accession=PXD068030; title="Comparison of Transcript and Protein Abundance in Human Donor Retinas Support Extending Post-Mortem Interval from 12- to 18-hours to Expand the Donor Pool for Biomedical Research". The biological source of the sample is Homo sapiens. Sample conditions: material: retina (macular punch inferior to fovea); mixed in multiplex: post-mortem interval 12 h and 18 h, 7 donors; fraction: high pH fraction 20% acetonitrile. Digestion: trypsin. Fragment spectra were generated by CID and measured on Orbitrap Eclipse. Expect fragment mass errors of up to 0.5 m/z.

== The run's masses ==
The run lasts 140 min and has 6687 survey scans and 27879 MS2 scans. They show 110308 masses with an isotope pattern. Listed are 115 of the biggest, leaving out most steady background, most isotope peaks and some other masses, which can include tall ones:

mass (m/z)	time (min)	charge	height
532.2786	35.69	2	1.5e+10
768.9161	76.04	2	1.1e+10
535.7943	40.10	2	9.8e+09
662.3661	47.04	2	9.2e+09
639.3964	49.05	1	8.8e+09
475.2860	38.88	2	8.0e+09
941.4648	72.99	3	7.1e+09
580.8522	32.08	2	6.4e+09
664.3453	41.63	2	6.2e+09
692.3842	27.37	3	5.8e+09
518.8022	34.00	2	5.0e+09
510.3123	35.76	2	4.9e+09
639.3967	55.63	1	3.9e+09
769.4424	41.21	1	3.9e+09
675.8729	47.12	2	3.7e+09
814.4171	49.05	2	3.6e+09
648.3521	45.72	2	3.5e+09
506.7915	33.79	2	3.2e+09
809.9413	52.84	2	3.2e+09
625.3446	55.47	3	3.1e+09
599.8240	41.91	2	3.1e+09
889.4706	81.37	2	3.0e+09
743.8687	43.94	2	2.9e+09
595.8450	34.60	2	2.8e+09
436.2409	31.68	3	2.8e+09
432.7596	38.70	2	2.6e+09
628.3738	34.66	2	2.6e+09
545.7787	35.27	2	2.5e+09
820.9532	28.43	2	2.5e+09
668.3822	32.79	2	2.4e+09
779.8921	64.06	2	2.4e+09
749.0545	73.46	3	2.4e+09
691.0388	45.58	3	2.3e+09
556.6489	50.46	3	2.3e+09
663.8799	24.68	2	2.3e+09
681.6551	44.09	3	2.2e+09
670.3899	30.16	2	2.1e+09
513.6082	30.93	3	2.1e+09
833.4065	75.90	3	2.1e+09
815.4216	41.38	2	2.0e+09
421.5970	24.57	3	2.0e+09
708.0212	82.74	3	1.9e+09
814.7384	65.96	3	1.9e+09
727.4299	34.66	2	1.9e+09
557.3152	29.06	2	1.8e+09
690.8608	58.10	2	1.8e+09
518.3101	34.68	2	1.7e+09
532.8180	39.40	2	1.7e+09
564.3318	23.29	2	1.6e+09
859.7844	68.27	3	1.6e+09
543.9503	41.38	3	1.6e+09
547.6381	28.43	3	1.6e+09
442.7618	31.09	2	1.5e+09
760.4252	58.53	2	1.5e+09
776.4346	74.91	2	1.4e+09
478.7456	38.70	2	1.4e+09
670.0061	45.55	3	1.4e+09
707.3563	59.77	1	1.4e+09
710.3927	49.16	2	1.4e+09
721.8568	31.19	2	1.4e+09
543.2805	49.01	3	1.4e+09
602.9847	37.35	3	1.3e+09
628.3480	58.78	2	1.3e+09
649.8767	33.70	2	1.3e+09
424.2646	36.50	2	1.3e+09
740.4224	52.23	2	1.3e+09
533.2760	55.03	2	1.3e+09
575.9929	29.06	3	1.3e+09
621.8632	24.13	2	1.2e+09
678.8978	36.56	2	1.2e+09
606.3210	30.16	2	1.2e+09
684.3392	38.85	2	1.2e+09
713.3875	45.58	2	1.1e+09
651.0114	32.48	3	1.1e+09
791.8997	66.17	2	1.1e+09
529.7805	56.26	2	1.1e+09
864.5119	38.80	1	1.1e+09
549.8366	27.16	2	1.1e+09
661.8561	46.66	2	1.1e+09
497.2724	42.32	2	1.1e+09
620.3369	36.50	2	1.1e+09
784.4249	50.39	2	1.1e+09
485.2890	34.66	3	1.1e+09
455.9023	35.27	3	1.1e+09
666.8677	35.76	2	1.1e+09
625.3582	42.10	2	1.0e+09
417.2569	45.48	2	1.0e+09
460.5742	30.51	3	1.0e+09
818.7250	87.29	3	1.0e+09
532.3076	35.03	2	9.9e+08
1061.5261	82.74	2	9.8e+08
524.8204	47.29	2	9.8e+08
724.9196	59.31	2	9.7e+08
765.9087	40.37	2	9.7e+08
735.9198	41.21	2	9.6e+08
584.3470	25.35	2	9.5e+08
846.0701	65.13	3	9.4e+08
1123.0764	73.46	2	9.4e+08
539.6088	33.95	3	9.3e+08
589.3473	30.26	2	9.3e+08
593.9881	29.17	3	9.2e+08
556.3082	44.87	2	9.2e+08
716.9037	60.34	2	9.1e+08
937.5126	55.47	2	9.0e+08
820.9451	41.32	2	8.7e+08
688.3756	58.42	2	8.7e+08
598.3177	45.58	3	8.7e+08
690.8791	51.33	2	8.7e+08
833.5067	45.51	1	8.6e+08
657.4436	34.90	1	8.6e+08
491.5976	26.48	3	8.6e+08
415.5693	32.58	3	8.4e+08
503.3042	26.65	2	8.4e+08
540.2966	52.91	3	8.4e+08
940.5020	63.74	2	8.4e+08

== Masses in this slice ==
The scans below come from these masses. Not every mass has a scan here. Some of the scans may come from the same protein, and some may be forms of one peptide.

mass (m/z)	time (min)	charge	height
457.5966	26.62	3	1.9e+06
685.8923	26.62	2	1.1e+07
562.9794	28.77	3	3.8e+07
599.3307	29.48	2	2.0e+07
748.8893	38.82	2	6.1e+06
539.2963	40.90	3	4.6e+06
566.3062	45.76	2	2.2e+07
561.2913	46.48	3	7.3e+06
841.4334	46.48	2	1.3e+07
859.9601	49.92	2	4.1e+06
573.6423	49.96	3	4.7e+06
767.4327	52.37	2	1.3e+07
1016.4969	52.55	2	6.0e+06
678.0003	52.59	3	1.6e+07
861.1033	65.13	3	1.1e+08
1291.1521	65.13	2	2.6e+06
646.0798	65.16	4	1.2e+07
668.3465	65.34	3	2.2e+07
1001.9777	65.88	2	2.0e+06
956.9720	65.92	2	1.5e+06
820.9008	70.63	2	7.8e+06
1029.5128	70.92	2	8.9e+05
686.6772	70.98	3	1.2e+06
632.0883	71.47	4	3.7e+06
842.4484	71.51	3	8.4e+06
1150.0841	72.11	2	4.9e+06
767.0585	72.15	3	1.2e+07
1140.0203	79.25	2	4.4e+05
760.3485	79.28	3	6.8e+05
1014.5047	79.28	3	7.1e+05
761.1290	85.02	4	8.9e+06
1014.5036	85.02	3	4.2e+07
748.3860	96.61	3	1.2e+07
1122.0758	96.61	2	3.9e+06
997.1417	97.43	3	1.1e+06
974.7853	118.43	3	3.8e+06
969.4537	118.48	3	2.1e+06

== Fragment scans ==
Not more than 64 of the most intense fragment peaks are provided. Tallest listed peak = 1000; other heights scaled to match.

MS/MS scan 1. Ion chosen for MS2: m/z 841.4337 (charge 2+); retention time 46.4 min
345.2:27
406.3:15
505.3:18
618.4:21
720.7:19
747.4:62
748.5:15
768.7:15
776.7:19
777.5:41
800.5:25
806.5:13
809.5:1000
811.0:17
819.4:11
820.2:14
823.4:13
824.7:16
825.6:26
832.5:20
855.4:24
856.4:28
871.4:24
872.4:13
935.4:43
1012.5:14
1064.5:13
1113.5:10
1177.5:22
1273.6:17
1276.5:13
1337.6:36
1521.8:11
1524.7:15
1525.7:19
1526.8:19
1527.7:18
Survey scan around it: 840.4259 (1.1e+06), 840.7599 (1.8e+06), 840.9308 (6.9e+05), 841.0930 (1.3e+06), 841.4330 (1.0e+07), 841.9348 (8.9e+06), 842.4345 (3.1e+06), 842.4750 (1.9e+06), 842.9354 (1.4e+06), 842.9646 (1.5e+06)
Assigned peaks:
747.4	b4
935.4	y8
1337.6	b9
345.2	y3
1177.5	y10
618.4	b3
832.5	precursor-18^2
505.3	b2
406.3	b1
748.5	b4 iso1
Suggested sequence: [+304.2071]-TVIEPM[+15.9949]AC[+57.0215]DGLR
Posterior probability: 0.90
From: Plasma membrane calcium-transporting ATPase 4 (ATP2B4, P23634)

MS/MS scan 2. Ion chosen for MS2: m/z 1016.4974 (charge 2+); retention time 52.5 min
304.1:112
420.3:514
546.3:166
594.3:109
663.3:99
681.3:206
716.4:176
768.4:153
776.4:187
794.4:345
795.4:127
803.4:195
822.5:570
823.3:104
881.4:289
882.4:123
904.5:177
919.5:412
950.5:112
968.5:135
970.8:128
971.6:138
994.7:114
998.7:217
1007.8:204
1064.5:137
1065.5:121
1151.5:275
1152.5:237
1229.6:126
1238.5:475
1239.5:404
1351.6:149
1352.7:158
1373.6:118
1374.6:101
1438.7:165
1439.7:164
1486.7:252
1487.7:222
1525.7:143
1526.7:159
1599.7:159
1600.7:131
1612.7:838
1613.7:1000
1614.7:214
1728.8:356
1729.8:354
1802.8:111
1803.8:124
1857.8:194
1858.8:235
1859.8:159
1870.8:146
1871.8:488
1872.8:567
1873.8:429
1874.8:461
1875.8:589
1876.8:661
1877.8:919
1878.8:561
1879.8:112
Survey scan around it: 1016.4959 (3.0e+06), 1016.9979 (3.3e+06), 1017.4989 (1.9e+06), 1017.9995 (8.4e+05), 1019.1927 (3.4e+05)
Assigned peaks:
1613.7	y15 iso1
1612.7	y15
420.3	b1
1238.5	y11
1239.5	y11 iso1
1728.8	b14
1729.8	b14 iso1
794.4	b5
881.4	b6
1151.5	y10
1486.7	b12
1152.5	y10 iso1
1858.8	b15 iso1
1487.7	b12 iso1
681.3	b4
1007.8	precursor-18^2
803.4	y7
1857.8	b15
776.4	b5-18
904.5	y8
716.4	y6
546.3	y4
1438.7	y13
1439.7	y13 iso1
1526.7	y14 iso1
1599.7	b13
1352.7	y12 iso1
1351.6	y12
1525.7	y14
1064.5	y9
968.5	b7
1600.7	b13 iso1
795.4	b5 iso1
1229.6	b9
882.4	b6 iso1
1373.6	b11
950.5	b7-18
304.1	y2
594.3	b3
1374.6	b11 iso1
663.3	b4-18
Suggested sequence: [+304.2071]-DSSSLSSC[+57.0215]TSGILEER
Posterior probability: 0.99
From: Cdc42 effector protein 4 (CDC42EP4, Q9H3Q1)

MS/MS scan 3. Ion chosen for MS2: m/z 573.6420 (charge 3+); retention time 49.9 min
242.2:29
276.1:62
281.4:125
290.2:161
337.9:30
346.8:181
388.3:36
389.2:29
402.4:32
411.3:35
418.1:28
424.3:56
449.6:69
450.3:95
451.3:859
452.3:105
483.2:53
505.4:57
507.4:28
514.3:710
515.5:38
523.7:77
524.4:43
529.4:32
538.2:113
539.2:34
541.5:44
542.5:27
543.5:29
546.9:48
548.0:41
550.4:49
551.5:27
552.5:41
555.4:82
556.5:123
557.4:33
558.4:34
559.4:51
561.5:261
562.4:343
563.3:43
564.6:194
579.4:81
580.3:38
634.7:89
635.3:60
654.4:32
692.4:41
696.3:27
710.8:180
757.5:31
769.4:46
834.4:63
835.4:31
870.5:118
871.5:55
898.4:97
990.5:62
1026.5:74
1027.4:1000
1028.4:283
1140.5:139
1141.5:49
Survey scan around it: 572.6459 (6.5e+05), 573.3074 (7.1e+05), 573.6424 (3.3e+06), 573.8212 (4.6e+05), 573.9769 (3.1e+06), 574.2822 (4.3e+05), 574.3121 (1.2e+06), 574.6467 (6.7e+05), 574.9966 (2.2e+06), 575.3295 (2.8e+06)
Assigned peaks:
1027.4	b6
451.3	y1
514.3	b6^2
1028.4	b6 iso1
346.8	y3^2
290.2	y2^2
1140.5	b7
452.3	y1 iso1
898.4	b5
634.7	b8^2
579.4	y2
1141.5	b7 iso1
769.4	b4
692.4	y3
580.3	y2 iso1
411.3	y4^2
654.4	b3
Suggested sequence: [+304.2071]-SFDDEEIQK[+304.2071]
Posterior probability: 0.99
From: A-kinase anchor protein 8 (AKAP8, O43823)

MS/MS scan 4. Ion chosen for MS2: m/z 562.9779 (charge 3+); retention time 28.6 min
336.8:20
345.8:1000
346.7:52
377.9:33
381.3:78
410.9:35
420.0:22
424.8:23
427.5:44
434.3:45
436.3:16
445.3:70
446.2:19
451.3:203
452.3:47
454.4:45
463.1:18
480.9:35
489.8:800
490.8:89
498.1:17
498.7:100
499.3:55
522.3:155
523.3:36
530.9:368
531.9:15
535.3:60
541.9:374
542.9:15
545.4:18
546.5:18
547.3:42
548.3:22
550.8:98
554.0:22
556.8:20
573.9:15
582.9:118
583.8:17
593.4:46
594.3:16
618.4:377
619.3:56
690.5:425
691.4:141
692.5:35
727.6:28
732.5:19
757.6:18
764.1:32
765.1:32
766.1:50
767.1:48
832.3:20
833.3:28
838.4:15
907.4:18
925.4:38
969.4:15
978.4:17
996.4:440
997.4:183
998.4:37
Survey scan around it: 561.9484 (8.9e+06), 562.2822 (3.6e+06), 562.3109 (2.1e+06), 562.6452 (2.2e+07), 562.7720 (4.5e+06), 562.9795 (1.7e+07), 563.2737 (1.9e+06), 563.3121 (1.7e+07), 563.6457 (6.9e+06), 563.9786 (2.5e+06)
Assigned peaks:
489.8	y6-18^2
996.4	y6
618.4	y8-18^2 or b8^2
451.3	y1
997.4	y6 iso1
522.3	y2
498.7	y6^2
535.3	a2
452.3	y1 iso1
523.3	y2 iso1
Suggested sequence: [+304.2071]-EEQYVDPAK[+304.2071]
Posterior probability: 0.90
From: Isoform 8 of Dystonin (DST, Q03001-13)

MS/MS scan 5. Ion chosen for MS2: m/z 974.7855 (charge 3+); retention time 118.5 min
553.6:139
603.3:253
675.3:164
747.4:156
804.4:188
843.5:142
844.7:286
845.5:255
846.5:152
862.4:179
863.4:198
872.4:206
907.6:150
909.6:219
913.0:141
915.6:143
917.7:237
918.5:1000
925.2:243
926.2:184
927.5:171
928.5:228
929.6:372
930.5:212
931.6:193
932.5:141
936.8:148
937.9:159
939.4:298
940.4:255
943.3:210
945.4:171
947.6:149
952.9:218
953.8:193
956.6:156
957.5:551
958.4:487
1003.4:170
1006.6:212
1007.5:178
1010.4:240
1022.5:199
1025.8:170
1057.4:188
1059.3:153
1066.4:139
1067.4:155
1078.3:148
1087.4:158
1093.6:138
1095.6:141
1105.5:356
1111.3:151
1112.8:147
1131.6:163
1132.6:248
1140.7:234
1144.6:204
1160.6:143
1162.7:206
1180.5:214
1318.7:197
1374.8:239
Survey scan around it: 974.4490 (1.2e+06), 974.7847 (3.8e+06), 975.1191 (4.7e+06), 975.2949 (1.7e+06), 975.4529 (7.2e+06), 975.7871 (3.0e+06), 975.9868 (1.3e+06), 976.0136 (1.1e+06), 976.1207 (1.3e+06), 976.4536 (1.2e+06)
Assigned peaks:
1105.5	b7
845.5	y7
603.3	y5
1374.8	b21^2
909.6	y15^2
1180.5	y10
1006.6	b6
747.4	b4
846.5	y7 iso1
915.6	b13^2
1160.6	b17^2
1093.6	y9
Suggested sequence: [+304.2071]-DVLDC[+57.0215]VVDEMDFSTM[+15.9949]ELDEALR
Posterior probability: 0.90
From: IQ motif and SEC7 domain-containing protein 1 (IQSEC1, Q6DN90)

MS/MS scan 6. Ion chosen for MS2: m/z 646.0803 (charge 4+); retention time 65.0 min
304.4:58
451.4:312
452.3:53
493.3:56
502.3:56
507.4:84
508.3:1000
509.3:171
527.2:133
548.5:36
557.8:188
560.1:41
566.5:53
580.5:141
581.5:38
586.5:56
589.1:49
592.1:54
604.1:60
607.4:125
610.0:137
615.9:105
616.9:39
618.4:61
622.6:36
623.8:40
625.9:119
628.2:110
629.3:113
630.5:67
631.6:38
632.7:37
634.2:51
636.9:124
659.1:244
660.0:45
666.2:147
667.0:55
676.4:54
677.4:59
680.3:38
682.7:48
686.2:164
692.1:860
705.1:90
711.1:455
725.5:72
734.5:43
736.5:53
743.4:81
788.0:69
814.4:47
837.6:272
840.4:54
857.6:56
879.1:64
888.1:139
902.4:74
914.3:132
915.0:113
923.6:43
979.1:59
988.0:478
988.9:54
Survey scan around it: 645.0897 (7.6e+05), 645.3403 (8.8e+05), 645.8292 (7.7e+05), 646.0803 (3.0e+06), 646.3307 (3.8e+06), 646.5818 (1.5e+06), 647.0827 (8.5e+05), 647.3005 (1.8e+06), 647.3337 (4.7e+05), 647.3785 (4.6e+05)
Assigned peaks:
508.3	y2
988.0	b15^2
451.4	y1
837.6	b12^2
509.3	y2 iso1
666.2	b9^2
888.1	b13^2
914.3	y14^2 or b14-18^2
607.4	y3
625.9	y9^2
902.4	b5
725.5	y11^2
840.4	y13^2
736.5	y4
Suggested sequence: [+304.2071]-M[+15.9949]TDSFTEQADQVTAEVGK[+304.2071]
Posterior probability: 0.99
From: Dihydropteridine reductase (QDPR, P09417)

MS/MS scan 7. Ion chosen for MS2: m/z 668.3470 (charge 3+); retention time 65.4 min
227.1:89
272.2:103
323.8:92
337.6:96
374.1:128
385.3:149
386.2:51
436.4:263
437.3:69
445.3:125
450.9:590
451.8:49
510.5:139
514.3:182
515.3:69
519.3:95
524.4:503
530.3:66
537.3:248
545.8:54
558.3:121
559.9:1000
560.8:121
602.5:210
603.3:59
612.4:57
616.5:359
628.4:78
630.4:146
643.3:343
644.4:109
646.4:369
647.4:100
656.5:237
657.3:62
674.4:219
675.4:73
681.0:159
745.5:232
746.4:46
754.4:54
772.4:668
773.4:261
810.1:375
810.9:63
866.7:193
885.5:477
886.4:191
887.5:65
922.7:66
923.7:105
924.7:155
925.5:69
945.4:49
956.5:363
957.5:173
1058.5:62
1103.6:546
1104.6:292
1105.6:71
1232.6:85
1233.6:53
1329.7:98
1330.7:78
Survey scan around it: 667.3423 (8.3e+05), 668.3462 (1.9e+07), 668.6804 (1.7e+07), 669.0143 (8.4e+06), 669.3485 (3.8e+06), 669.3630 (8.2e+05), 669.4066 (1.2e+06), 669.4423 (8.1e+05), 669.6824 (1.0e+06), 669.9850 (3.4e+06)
Assigned peaks:
559.9	b7^2
772.4	y6
450.9	b5^2
1103.6	y9
524.4	b6^2
885.5	y7
810.1	b11^2
646.4	a3
956.5	y8
616.5	b8^2
643.3	y5
1104.6	y9 iso1
436.4	b1
773.4	y6 iso1
537.3	b2
656.5	y11-18^2 or b3-18
745.5	b10^2
674.4	b3
866.7	b12^2
886.4	y7 iso1
514.3	y4
957.5	y8 iso1
681.0	b9^2
385.3	y3
644.4	y5 iso1
272.2	y2
1329.7	y11
337.6	b3^2
519.3	b2-18
1232.6	y10
1330.7	y11 iso1
675.4	b3 iso1
515.3	y4 iso1
437.3	b1 iso1
754.4	y6-18
1233.6	y10 iso1
Suggested sequence: [+304.2071]-MTHPEFAIEEELPR
Posterior probability: 0.99
From: Plasma membrane calcium-transporting ATPase 4 (ATP2B4, P23634)

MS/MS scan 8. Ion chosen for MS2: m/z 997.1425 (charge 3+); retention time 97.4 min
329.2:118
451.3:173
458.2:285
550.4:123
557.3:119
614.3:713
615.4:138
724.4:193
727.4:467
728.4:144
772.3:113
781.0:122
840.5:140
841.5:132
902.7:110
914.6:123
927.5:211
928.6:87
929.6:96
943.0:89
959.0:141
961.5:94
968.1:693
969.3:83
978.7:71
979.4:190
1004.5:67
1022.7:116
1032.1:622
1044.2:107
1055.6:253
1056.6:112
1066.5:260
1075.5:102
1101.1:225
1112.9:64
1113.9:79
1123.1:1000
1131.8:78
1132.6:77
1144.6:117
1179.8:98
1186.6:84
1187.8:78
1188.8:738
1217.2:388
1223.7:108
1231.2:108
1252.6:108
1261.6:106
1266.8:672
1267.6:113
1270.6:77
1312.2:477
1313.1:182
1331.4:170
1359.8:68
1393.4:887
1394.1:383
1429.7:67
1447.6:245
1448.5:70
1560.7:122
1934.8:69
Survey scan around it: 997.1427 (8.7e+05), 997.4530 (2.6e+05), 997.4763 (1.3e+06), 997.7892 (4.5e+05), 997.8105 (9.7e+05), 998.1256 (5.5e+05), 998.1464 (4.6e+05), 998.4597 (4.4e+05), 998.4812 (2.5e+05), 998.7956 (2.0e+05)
Assigned peaks:
1123.1	b17-18^2
1188.8	b18^2
614.3	y6
968.1	b13^2
1266.8	b20^2
1032.1	b15^2
727.4	y7
1217.2	b19^2
458.2	y4
1055.6	y11
1447.6	b9
927.5	y9
724.4	b9^2
1331.4	b21^2
728.4	y7 iso1
959.0	b13-18^2
840.5	y8
615.4	y6 iso1
781.0	b10^2
1560.7	b10
557.3	y5
329.2	y3
772.3	y15^2
1056.6	y11 iso1
902.7	b12^2
1179.8	b18-18^2
928.6	y9 iso1
1186.6	y12
1270.6	y23-17^2
1448.5	b9 iso1
1934.8	b13
1359.8	b22^2
1004.5	b5
1429.7	y14
Suggested sequence: [+304.2071]-EEDYYNDDVLDQMGASILGVEGPR
Posterior probability: 0.99
From: NLR family member X1 (NLRX1, Q86UT6)

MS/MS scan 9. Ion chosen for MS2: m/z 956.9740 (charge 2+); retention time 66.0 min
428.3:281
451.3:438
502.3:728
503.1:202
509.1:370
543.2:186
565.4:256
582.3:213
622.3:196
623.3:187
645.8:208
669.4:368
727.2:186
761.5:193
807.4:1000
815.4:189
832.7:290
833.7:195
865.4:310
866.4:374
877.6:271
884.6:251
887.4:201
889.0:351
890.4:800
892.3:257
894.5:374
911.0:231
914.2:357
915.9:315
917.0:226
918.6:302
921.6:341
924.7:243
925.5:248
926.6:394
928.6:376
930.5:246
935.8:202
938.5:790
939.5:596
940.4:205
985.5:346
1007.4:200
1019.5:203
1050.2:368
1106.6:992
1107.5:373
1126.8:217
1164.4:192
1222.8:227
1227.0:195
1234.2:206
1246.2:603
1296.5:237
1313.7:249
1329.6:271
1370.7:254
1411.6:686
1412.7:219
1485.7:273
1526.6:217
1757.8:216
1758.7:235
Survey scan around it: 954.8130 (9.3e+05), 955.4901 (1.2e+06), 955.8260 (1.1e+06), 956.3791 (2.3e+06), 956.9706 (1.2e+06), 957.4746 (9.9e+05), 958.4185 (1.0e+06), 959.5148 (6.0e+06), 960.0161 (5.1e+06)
Assigned peaks:
807.4	b4
1106.6	y10
502.3	y4
1411.6	b10
894.5	b5
1107.5	y10 iso1
877.6	b5-17
1296.5	b9
1412.7	b10 iso1
1526.6	b11
1019.5	y9
503.1	y4 iso1
Suggested sequence: [+304.2071]-NSWDSPAFSN[+0.9840]DVIR
Posterior probability: 0.55
From: IQ motif and SEC7 domain-containing protein 1 (IQSEC1, Q6DN90), if the peptide is right

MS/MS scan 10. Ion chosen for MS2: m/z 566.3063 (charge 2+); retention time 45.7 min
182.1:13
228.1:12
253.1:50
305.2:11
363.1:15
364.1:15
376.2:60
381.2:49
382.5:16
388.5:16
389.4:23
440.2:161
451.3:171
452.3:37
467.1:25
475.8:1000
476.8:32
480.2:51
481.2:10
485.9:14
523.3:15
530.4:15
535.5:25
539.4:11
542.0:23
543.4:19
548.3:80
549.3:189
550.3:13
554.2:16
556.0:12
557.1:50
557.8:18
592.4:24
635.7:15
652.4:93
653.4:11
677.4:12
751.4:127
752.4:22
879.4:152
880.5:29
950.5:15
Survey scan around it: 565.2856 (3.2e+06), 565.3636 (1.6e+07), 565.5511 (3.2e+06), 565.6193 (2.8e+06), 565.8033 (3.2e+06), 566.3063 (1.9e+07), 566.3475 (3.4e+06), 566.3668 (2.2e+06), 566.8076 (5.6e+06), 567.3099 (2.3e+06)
Assigned peaks:
879.4	b5
751.4	b4
652.4	b3
480.2	y4
253.1	y2
381.2	y3
452.3	b1
880.5	b5 iso1
752.4	b4 iso1
950.5	b6
182.1	y1
653.4	b3 iso1
481.2	y4 iso1
Suggested sequence: [+304.2071]-M[+15.9949]TVVQAY
Posterior probability: 0.99
From: Plasma membrane calcium-transporting ATPase 4 (ATP2B4, P23634) (or a close relative)

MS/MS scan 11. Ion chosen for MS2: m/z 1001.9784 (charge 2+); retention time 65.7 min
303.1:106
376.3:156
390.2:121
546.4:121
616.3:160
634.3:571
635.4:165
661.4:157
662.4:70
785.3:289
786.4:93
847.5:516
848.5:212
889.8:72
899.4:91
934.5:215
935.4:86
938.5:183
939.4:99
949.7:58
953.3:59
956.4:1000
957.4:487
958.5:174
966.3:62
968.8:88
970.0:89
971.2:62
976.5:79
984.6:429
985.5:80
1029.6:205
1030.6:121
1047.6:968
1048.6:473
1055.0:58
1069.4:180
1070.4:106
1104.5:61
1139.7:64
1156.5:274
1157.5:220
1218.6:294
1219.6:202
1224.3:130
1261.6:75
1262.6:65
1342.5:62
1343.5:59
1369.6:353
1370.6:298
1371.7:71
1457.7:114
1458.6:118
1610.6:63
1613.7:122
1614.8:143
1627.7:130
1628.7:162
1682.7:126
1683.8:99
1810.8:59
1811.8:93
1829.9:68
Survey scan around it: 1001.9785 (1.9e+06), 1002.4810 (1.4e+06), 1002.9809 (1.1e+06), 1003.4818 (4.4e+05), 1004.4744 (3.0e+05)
Assigned peaks:
956.4	y8
1047.6	b8
634.3	y5
847.5	b6
957.4	y8 iso1
1048.6	b8 iso1
1369.6	b11
1370.6	b11 iso1
1218.6	b10
785.3	y6
1156.5	y10
1157.5	y10 iso1
934.5	b7
848.5	b6 iso1
1029.6	b8-18
1219.6	b10 iso1
1069.4	y9
635.4	y5 iso1
1628.7	y15 iso1
616.3	y5-18
661.4	b4
376.3	b1
1614.8	b13 iso1
1627.7	y15
1682.7	b14-18
1613.7	b13
1030.6	b8-18 iso1
546.4	b3
390.2	y3
1458.6	y13 iso1
1457.7	y13
303.1	y2
1070.4	y9 iso1
786.4	y6 iso1
1811.8	b15-17
899.4	y7
935.4	b7 iso1
662.4	b4 iso1
1610.6	y15-17
1342.5	y12
1104.5	b9
1810.8	b15-18
1343.5	y12 iso1
Suggested sequence: [+304.2071]-AGIDGESIGNC[+47.9847]PFSQR
Posterior probability: 0.90
From: Chloride intracellular channel protein 5 (CLIC5, Q9NZA1)

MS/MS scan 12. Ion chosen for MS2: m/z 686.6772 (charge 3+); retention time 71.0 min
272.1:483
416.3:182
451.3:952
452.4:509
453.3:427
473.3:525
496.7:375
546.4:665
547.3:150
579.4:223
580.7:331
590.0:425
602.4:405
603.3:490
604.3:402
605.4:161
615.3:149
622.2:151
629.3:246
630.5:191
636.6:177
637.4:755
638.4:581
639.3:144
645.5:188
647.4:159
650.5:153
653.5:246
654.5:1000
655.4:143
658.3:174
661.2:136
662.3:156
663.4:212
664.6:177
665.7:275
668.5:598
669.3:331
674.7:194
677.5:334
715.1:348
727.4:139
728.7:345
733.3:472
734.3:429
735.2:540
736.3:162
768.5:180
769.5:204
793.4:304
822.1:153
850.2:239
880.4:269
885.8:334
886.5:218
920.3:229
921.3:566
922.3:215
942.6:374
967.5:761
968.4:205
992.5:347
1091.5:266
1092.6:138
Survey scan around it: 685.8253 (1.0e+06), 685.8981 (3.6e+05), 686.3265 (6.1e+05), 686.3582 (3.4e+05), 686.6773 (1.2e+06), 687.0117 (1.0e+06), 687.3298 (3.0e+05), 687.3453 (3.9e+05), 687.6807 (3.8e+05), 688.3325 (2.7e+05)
Assigned peaks:
654.5	b9-18^2
967.5	y9
473.3	y5
733.3	y7
590.0	b8^2
602.4	y6
942.6	b15^2
992.5	b6
728.7	b10^2
885.8	b14^2
793.4	b11^2
880.4	y8
1091.5	b7
663.4	b9^2
968.4	y9 iso1
416.3	y4
662.3	b3
822.1	b12^2
1092.6	b7 iso1
Suggested sequence: [+304.2071]-LEDTNDVSFMEGGALR
Posterior probability: 0.90
From: Metal transporter CNNM2 (CNNM2, Q9H8M5)

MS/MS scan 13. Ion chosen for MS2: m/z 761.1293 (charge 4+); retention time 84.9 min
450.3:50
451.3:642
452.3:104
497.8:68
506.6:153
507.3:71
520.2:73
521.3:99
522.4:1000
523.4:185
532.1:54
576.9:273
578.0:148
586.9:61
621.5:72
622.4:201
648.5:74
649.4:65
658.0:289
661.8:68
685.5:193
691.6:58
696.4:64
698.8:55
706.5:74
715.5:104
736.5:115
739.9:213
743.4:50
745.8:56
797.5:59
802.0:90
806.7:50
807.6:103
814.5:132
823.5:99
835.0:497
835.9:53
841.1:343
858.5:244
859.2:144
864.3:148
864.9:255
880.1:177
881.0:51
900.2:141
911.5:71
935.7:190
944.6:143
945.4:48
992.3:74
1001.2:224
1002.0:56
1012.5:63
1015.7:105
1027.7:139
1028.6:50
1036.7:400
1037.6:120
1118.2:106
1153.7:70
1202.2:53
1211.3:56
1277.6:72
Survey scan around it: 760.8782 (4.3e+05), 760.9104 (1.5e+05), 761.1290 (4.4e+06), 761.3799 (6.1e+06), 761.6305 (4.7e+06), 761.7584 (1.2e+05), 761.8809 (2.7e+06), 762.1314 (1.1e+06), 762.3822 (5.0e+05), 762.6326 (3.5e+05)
Assigned peaks:
522.4	y2
451.3	y1
1036.7	b16^2
658.0	b9^2
864.9	y13^2
1001.2	b15^2
622.4	b8^2
935.7	y15^2 or b14-18^2
523.4	y2 iso1
880.1	b13^2
944.6	b14^2
900.2	y14^2
1027.7	b16-18^2
814.5	b12-18^2
736.5	y4
1118.2	b17^2
1015.7	y16^2
715.5	b10^2
452.3	y1 iso1
823.5	b12^2
521.3	a2 or y7^2
621.5	y3
911.5	b5
1153.7	b18^2
696.4	b3
1012.5	b6
797.5	b4
1211.3	b19^2
Suggested sequence: [+304.2071]-DEFTNTC[+57.0215]AADSEIELAYADVAK[+304.2071]
Posterior probability: 0.99
From: Chloride intracellular channel protein 5 (CLIC5, Q9NZA1)

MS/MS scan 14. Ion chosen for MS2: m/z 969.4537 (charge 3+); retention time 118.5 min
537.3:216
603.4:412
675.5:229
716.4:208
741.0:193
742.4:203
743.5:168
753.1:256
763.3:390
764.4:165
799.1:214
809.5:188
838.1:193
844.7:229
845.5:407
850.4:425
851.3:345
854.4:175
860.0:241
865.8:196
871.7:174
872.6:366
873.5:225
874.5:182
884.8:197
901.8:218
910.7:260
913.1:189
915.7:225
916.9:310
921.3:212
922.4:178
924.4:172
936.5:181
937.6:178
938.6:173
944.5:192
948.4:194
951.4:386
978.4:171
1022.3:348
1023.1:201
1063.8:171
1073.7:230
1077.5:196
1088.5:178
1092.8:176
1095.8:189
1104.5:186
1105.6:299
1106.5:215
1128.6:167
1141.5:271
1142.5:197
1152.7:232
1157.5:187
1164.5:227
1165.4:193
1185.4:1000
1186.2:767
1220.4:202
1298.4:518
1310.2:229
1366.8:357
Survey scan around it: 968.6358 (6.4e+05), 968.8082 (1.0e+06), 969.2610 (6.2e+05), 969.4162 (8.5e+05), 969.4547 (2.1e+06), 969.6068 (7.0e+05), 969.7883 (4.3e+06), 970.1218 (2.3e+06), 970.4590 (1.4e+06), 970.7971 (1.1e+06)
Compared with scan 5, this peptide measures about 16.00 Da lighter. The peaks in common include scan 5's b7, b13^2, y5 and y7. Moved by the same mass, divided by the ion's charge: that scan's b17^2 to 1152.7, b21^2 to 1366.8, y9 to 1077.5, y10 to 1164.5.
Assigned peaks:
603.4	y5
845.5	y7
1366.8	b21^2
1105.6	b7
1152.7	b17^2
1310.2	b20^2
1164.5	y10
915.7	b13^2
1106.5	b7 iso1
716.4	y6
1077.5	y9
1165.4	y10 iso1
Suggested sequence: [+304.2071]-DVLDC[+57.0215]VVDEMDFSTMELDEALR
Posterior probability: 0.90
From: IQ motif and SEC7 domain-containing protein 1 (IQSEC1, Q6DN90)

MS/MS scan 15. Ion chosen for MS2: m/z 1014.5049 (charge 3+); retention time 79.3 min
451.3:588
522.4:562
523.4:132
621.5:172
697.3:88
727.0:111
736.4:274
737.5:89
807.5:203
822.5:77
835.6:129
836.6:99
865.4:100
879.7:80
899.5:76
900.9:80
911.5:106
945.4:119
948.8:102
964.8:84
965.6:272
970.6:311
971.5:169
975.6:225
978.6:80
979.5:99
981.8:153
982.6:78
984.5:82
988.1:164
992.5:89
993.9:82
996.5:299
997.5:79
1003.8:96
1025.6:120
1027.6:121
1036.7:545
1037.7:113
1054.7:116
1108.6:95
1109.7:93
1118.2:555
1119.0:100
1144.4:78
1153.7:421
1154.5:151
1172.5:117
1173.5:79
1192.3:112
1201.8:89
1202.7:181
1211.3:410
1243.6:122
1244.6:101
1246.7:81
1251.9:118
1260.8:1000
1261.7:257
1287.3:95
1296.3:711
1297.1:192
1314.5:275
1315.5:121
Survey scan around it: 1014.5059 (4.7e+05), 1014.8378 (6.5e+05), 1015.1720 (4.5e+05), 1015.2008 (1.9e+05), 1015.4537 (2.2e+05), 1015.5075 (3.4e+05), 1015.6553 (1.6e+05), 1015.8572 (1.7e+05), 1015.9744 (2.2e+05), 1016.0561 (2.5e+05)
The same neutral mass as scan 13, at another charge, but 6 min earlier. Recurring here: that scan's b16^2, b17^2, b18^2, b19^2, y1, y2, y3 and y4.
Assigned peaks:
1260.8	b20^2
1296.3	b21^2
451.3	y1
522.4	y2
1118.2	b17^2
1036.7	b16^2
1153.7	b18^2
1211.3	b19^2
970.6	y6
1314.5	b9
736.4	y4
807.5	y5
621.5	y3
971.5	y6 iso1
523.4	y2 iso1
1243.6	b8
1315.5	b9 iso1
1027.6	b16-18^2
1172.5	b7
911.5	b5
1244.6	b8 iso1
1287.3	b21-18^2
737.5	y4 iso1
984.5	a6
Suggested sequence: [+304.2071]-DEFTNTC[+57.0215]AADSEIELAYADVAK[+304.2071]
Posterior probability: 0.99
From: Chloride intracellular channel protein 5 (CLIC5, Q9NZA1)

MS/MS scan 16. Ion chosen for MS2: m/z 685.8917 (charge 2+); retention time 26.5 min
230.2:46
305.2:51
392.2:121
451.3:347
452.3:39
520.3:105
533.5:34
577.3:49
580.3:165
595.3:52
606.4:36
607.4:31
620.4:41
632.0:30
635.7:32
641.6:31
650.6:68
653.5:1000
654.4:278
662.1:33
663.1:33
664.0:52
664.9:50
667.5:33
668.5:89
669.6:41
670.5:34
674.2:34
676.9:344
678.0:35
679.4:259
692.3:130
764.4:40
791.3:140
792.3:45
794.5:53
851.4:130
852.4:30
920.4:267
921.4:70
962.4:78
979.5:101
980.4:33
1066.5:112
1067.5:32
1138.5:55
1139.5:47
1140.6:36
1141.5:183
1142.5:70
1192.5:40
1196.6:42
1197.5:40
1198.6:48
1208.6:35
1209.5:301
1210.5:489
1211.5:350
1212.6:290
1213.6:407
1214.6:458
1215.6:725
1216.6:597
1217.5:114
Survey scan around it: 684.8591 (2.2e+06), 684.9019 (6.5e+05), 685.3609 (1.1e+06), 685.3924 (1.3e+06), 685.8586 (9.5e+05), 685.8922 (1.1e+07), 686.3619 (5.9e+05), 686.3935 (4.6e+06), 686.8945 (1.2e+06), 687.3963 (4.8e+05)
Assigned peaks:
451.3	y1
676.9	precursor-18^2
920.4	b6
679.4	y3
580.3	y2
791.3	b5
692.3	b4
851.4	y5
392.2	b1
520.3	b2
979.5	y6
962.4	y6-17
921.4	b6 iso1
794.5	y4
577.3	b3
792.3	b5 iso1
452.3	y1 iso1
674.2	b4-18
980.4	y6 iso1
852.4	y5 iso1
Suggested sequence: [+304.2071]-SQGDVEK[+304.2071]
Posterior probability: 0.99
From: Ankyrin repeat and SAM domain-containing protein 1A (ANKS1A, Q92625)

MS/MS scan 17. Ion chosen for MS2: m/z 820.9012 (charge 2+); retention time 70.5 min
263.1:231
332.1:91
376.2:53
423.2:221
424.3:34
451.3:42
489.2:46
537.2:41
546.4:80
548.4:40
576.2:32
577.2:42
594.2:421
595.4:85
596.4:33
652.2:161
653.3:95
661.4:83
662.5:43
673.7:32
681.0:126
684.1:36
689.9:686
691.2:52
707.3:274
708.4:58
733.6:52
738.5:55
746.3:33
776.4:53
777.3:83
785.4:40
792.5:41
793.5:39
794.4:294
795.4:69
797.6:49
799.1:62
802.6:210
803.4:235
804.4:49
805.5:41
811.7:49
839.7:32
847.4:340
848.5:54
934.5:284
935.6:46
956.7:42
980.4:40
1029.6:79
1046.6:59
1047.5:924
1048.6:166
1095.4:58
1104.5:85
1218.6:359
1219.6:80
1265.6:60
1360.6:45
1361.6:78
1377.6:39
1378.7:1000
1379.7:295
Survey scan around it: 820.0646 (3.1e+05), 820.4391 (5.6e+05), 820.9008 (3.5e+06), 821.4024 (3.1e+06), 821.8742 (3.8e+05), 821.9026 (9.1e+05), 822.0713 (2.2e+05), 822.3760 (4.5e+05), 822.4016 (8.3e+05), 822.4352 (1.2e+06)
Relative to scan 11, this peptide measures about 362.15 Da lighter. Recurring here: that scan's b1, b3, b4, b6, b7, b8, b9 and b10. Shifted by that mass: that scan's y6 to 423.2 (y3 here), y7 to 537.2 (y4 here), y8 to 594.2 (y5 here), y9 to 707.3 (y6 here), y10 to 794.4 (y7 here).
Assigned peaks:
1378.7	b11
1047.5	b8
594.2	y5
1218.6	b10
847.4	b6
1379.7	b11 iso1
794.4	y7
934.5	b7
707.3	y6
263.1	y2
423.2	y3
1048.6	b8 iso1
595.4	y5 iso1
1104.5	b9
661.4	b4
777.3	y7-17
546.4	b3
1219.6	b10 iso1
1029.6	b8-18
1361.6	b11-17
795.4	y7 iso1
1265.6	y12
1095.4	y10
708.4	y6 iso1
848.5	b6 iso1
376.2	b1
776.4	y7-18
935.6	b7 iso1
1360.6	b11-18
662.5	b4 iso1
577.2	y5-17
537.2	y4
980.4	y9
424.3	y3 iso1
576.2	y5-18
Suggested sequence: [+304.2071]-AGIDGESIGNC[+57.0215]PF
Posterior probability: 0.99
From: Chloride intracellular channel protein 5 (CLIC5, Q9NZA1)

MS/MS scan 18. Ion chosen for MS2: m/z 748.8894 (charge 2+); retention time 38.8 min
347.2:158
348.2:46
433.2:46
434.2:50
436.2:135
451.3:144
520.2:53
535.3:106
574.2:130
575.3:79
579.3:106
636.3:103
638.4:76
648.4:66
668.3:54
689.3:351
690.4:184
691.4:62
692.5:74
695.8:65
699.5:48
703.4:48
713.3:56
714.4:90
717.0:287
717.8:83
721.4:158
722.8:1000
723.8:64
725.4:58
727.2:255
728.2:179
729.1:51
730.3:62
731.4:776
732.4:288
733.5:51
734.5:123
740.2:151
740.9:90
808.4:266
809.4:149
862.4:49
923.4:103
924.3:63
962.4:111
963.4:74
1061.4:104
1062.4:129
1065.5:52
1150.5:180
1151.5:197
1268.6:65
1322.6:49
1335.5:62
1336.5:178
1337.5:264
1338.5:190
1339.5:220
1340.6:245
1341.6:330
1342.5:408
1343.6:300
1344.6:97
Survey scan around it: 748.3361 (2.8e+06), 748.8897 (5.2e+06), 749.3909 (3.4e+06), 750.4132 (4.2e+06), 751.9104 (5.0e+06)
Assigned peaks:
689.3	y6
808.4	b5
690.4	y6 iso1
1150.5	b8
347.2	y3
740.2	precursor-18^2
809.4	b5 iso1
436.2	b1
574.2	y5
962.4	y9
535.3	b2
1061.4	y10
636.3	b3
923.4	b6
963.4	y9 iso1
924.3	b6 iso1
1322.6	b10
Suggested sequence: [+304.2071]-MVTGDN[+0.9840]INTAR
Posterior probability: 0.65
Other contenders: [+304.2071]-MVTGDNIN[+0.9840]TAR (prob. 0.20)
From: Plasma membrane calcium-transporting ATPase 4 (ATP2B4, P23634) (or a close relative), if the peptide is right

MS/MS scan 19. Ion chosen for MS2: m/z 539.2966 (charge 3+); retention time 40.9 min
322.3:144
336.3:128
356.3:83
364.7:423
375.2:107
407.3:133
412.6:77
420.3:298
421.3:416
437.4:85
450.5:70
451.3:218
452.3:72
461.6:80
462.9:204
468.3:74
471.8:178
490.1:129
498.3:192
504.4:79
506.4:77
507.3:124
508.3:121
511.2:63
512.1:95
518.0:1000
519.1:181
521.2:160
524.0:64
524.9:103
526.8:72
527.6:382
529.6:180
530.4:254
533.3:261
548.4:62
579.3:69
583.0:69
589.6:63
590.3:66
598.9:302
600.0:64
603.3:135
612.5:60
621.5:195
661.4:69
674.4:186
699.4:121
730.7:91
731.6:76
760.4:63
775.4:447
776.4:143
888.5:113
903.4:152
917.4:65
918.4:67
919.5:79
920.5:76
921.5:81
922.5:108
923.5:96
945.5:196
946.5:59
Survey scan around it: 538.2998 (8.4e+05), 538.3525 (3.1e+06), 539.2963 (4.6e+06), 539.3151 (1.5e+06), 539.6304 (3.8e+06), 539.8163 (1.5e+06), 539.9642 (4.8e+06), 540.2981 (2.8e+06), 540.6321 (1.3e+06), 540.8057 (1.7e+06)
Assigned peaks:
775.4	y7
364.7	b4^2
421.3	b5^2
598.9	y11^2
420.3	b1
462.9	b6-18^2
945.5	y9
621.5	b9^2
498.3	b7-18^2
674.4	y6
471.8	b6^2
776.4	y7 iso1
603.3	y5
490.1	y4
336.3	b3^2
507.3	b7^2
888.5	y8
375.2	y3
946.5	y9 iso1
Suggested sequence: [+304.2071]-DNHGLTALDTVR
Posterior probability: 0.99
From: Ankyrin repeat and SAM domain-containing protein 1A (ANKS1A, Q92625)

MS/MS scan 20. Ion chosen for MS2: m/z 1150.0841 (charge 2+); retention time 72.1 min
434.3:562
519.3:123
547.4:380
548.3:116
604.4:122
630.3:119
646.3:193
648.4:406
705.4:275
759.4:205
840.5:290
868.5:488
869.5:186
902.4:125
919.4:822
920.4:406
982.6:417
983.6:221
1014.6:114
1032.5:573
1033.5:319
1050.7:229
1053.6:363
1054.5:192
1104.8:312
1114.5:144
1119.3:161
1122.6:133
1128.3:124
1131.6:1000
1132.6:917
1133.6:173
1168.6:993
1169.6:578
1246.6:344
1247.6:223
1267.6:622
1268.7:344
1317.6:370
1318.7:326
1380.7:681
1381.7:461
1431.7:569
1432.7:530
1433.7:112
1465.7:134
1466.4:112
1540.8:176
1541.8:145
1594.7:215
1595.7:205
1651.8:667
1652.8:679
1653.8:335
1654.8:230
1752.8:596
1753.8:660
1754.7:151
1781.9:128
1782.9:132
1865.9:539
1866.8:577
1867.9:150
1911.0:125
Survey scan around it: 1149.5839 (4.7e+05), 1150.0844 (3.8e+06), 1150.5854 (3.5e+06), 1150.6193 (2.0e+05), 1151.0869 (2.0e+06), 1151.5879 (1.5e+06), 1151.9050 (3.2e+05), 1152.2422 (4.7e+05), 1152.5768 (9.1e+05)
Assigned peaks:
1131.6	y9
1168.6	b8
919.4	y7
1380.7	b10
1652.8	y14 iso1
1651.8	y14
1753.8	y15 iso1
1267.6	b9
1752.8	y15
1169.6	b8 iso1
1866.8	y16 iso1
1032.5	y8
1431.7	y12
434.3	b1
1865.9	y16
1432.7	y12 iso1
868.5	b5
1381.7	b10 iso1
982.6	b6
648.4	b3
920.4	y7 iso1
547.4	b2
1317.6	y11
1053.6	b7
1246.6	y10
1268.7	b9 iso1
1318.7	y11 iso1
1033.5	y8 iso1
840.5	a5
705.4	b4
1247.6	y10 iso1
983.6	b6 iso1
1594.7	y13
1595.7	y13 iso1
759.4	y6
646.3	y5
1054.5	b7 iso1
869.5	b5 iso1
1540.8	b11
1541.8	b11 iso1
1114.5	y9-17
1782.9	b13 iso1
1781.9	b13
1911.0	b14
902.4	y7-17
519.3	a2
630.3	b3-18
548.3	b2 iso1
1014.6	y8-18
Suggested sequence: [+304.2071]-ELTGYNADVIC[+57.0215]LQEVDR
Posterior probability: 0.99
From: 2',5'-phosphodiesterase 12 (PDE12, Q6L8Q7)

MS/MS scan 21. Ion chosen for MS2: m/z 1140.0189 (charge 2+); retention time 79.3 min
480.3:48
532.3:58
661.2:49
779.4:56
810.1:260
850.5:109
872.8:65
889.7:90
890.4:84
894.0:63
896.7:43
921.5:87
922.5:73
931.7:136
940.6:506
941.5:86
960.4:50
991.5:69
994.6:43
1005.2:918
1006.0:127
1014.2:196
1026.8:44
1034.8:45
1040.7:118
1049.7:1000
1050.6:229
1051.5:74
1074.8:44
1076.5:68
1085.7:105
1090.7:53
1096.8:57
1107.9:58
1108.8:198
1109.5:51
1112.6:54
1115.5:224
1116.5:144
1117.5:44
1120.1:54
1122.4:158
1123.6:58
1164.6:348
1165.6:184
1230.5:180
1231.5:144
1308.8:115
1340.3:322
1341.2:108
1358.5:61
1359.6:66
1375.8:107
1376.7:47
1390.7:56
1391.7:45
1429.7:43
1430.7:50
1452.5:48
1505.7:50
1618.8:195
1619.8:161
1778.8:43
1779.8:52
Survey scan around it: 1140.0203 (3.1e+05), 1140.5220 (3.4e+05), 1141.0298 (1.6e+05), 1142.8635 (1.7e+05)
Assigned peaks:
1049.7	b7
1164.6	b8
1050.6	b7 iso1
1115.5	y9
1618.8	b12
1165.6	b8 iso1
1230.5	y10
1619.8	b12 iso1
1231.5	y10 iso1
1116.5	y9 iso1
850.5	b5
921.5	b6
1358.5	y11
532.3	b2
1390.7	b10
779.4	b4
1779.8	b13 iso1
1505.7	b11
661.2	y5
1391.7	b10 iso1
1429.7	y12
1778.8	b13
Suggested sequence: [+304.2071]-NISC[+57.0215]AAQDPEDLC[+57.0215]TFAY
Posterior probability: 0.99
From: Ankyrin repeat and SAM domain-containing protein 1A (ANKS1A, Q92625)

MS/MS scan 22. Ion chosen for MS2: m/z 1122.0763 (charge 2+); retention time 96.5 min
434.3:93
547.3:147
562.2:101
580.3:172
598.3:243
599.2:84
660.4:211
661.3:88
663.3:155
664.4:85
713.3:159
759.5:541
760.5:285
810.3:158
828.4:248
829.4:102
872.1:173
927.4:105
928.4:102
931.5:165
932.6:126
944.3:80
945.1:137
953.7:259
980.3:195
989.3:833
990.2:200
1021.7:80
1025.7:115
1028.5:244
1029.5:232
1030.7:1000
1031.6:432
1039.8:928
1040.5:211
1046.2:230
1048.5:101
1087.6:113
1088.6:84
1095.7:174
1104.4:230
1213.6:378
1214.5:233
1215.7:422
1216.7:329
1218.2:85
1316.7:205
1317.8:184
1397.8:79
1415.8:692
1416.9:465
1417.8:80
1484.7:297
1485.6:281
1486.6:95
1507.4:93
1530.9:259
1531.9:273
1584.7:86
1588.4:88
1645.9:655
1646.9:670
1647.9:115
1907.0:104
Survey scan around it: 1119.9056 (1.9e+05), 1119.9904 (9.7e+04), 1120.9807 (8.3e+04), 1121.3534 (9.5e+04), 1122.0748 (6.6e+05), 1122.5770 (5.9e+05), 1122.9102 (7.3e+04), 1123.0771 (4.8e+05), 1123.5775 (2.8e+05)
Assigned peaks:
1030.7	b7
1415.8	b11
1646.9	b13 iso1
1645.9	b13
759.5	b4
1416.9	b11 iso1
1031.6	b7 iso1
1215.7	b9
1213.6	y11
1216.7	b9 iso1
1484.7	y14
760.5	b4 iso1
1485.6	y14 iso1
1531.9	b12 iso1
1530.9	b12
828.4	y7
1028.5	y9
598.3	y5
1214.5	y11 iso1
660.4	b3
1316.7	b10
1317.8	b10 iso1
580.3	y5-18
931.5	b6
713.3	y6
810.3	y7-18
547.3	b2
932.6	b6 iso1
1087.6	b8
927.4	y8
829.4	y7 iso1
434.3	b1
661.3	b3 iso1
1088.6	b8 iso1
599.2	y5 iso1
1397.8	b11-18
Suggested sequence: [+304.2071]-EILVGDVGQTVDDPYATF
Posterior probability: 0.99
From: Cofilin-1 (CFL1, P23528)

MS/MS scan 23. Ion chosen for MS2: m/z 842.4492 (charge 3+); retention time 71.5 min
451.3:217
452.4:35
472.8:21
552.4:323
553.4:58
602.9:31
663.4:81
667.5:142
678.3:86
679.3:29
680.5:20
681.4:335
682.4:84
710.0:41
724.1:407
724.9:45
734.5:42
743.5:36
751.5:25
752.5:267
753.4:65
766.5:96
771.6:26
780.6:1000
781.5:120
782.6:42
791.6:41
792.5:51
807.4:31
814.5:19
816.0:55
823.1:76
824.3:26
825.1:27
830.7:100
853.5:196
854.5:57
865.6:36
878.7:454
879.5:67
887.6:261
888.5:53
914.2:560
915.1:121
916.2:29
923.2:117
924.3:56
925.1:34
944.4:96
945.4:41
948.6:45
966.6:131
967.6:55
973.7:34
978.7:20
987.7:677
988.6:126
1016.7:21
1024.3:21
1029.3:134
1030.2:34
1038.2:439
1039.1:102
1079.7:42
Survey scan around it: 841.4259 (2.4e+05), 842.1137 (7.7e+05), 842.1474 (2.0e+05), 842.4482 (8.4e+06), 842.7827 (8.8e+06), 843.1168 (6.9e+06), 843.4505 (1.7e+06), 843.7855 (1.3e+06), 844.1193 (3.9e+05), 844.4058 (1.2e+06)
Assigned peaks:
780.6	b10^2
987.7	b14^2
914.2	b13-18^2
878.7	b12-18^2
1038.2	b15^2
724.1	b9^2
681.4	y3
552.4	y2
752.5	y4
887.6	b12^2
451.3	y1
853.5	y5
667.5	b8^2
1029.3	b15-18^2
966.6	y6
923.2	b13^2
944.4	b5
678.3	b3
682.4	y3 iso1
663.4	y3-18
753.4	y4 iso1
553.4	y2 iso1
854.5	y5 iso1
967.6	y6 iso1
948.6	y6-18
1079.7	y7
791.6	y11^2
945.4	b5 iso1
452.4	y1 iso1
807.4	b4
679.3	b3 iso1
472.8	b5^2
Suggested sequence: [+304.2071]-EEDEHPYELLLTAETK[+304.2071]
Posterior probability: 0.99
From: Ankyrin repeat and SAM domain-containing protein 1A (ANKS1A, Q92625)

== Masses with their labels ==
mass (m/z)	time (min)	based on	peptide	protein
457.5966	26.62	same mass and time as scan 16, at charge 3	[+304.2071]-SQGDVEK[+304.2071]	ANKS1A
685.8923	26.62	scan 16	[+304.2071]-SQGDVEK[+304.2071]	ANKS1A
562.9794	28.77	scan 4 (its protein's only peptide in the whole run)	[+304.2071]-EEQYVDPAK[+304.2071]	DST (rests on one peptide)
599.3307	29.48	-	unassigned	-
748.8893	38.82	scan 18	[+304.2071]-MVTGDN[+0.9840]INTAR (uncertain)	ATP2B4 (or a close relative), if the peptide is right
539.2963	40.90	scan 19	[+304.2071]-DNHGLTALDTVR	ANKS1A
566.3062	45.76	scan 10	[+304.2071]-M[+15.9949]TVVQAY	ATP2B4 (or a close relative)
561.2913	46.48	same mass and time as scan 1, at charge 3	[+304.2071]-TVIEPM[+15.9949]AC[+57.0215]DGLR	ATP2B4
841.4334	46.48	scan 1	[+304.2071]-TVIEPM[+15.9949]AC[+57.0215]DGLR	ATP2B4
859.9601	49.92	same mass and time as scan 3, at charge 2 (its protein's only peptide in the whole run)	[+304.2071]-SFDDEEIQK[+304.2071]	AKAP8 (rests on one peptide)
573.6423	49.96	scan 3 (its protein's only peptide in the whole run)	[+304.2071]-SFDDEEIQK[+304.2071]	AKAP8 (rests on one peptide)
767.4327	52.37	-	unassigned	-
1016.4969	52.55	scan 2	[+304.2071]-DSSSLSSC[+57.0215]TSGILEER	CDC42EP4
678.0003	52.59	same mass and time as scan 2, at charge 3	[+304.2071]-DSSSLSSC[+57.0215]TSGILEER	CDC42EP4
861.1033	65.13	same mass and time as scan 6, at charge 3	[+304.2071]-M[+15.9949]TDSFTEQADQVTAEVGK[+304.2071]	QDPR
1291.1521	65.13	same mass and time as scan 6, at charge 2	[+304.2071]-M[+15.9949]TDSFTEQADQVTAEVGK[+304.2071]	QDPR
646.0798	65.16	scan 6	[+304.2071]-M[+15.9949]TDSFTEQADQVTAEVGK[+304.2071]	QDPR
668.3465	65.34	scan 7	[+304.2071]-MTHPEFAIEEELPR	ATP2B4
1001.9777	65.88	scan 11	[+304.2071]-AGIDGESIGNC[+47.9847]PFSQR	CLIC5
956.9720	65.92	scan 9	[+304.2071]-NSWDSPAFSN[+0.9840]DVIR (uncertain)	IQSEC1, if the peptide is right
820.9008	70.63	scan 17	[+304.2071]-AGIDGESIGNC[+57.0215]PF	CLIC5
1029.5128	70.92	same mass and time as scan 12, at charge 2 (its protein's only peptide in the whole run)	[+304.2071]-LEDTNDVSFMEGGALR	CNNM2 (rests on one peptide)
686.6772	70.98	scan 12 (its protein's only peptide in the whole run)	[+304.2071]-LEDTNDVSFMEGGALR	CNNM2 (rests on one peptide)
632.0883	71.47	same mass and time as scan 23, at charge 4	[+304.2071]-EEDEHPYELLLTAETK[+304.2071]	ANKS1A
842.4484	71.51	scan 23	[+304.2071]-EEDEHPYELLLTAETK[+304.2071]	ANKS1A
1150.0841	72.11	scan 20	[+304.2071]-ELTGYNADVIC[+57.0215]LQEVDR	PDE12
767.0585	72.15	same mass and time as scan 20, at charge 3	[+304.2071]-ELTGYNADVIC[+57.0215]LQEVDR	PDE12
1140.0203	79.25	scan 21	[+304.2071]-NISC[+57.0215]AAQDPEDLC[+57.0215]TFAY	ANKS1A
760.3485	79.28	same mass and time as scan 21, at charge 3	[+304.2071]-NISC[+57.0215]AAQDPEDLC[+57.0215]TFAY	ANKS1A
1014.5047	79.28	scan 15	[+304.2071]-DEFTNTC[+57.0215]AADSEIELAYADVAK[+304.2071]	CLIC5
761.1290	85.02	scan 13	[+304.2071]-DEFTNTC[+57.0215]AADSEIELAYADVAK[+304.2071]	CLIC5
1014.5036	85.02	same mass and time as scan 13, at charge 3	[+304.2071]-DEFTNTC[+57.0215]AADSEIELAYADVAK[+304.2071]	CLIC5
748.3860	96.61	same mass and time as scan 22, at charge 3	[+304.2071]-EILVGDVGQTVDDPYATF	CFL1
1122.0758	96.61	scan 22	[+304.2071]-EILVGDVGQTVDDPYATF	CFL1
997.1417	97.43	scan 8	[+304.2071]-EEDYYNDDVLDQMGASILGVEGPR	NLRX1
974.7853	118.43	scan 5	[+304.2071]-DVLDC[+57.0215]VVDEMDFSTM[+15.9949]ELDEALR	IQSEC1
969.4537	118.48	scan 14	[+304.2071]-DVLDC[+57.0215]VVDEMDFSTMELDEALR	IQSEC1

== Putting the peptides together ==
- Scans 1, 7 and 10: 3 peptides of Plasma membrane calcium-transporting ATPase 4 (ATP2B4, P23634). These scans cover residues 475-481, 625-636 and 1167-1180 of its 1241 residues. 1 of the peptides could also come from a close relative. Scan 18 may belong here too.
- Scans 11, 13, 15 and 17: 3 peptides of Chloride intracellular channel protein 5 (CLIC5, Q9NZA1). These scans cover residues 181-196 and 384-405 of its 410 residues.
- Scans 16, 19, 21 and 23: 4 peptides of Ankyrin repeat and SAM domain-containing protein 1A (ANKS1A, Q92625). These scans cover residues 277-288, 336-342, 449-464 and 1008-1024 of its 1134 residues.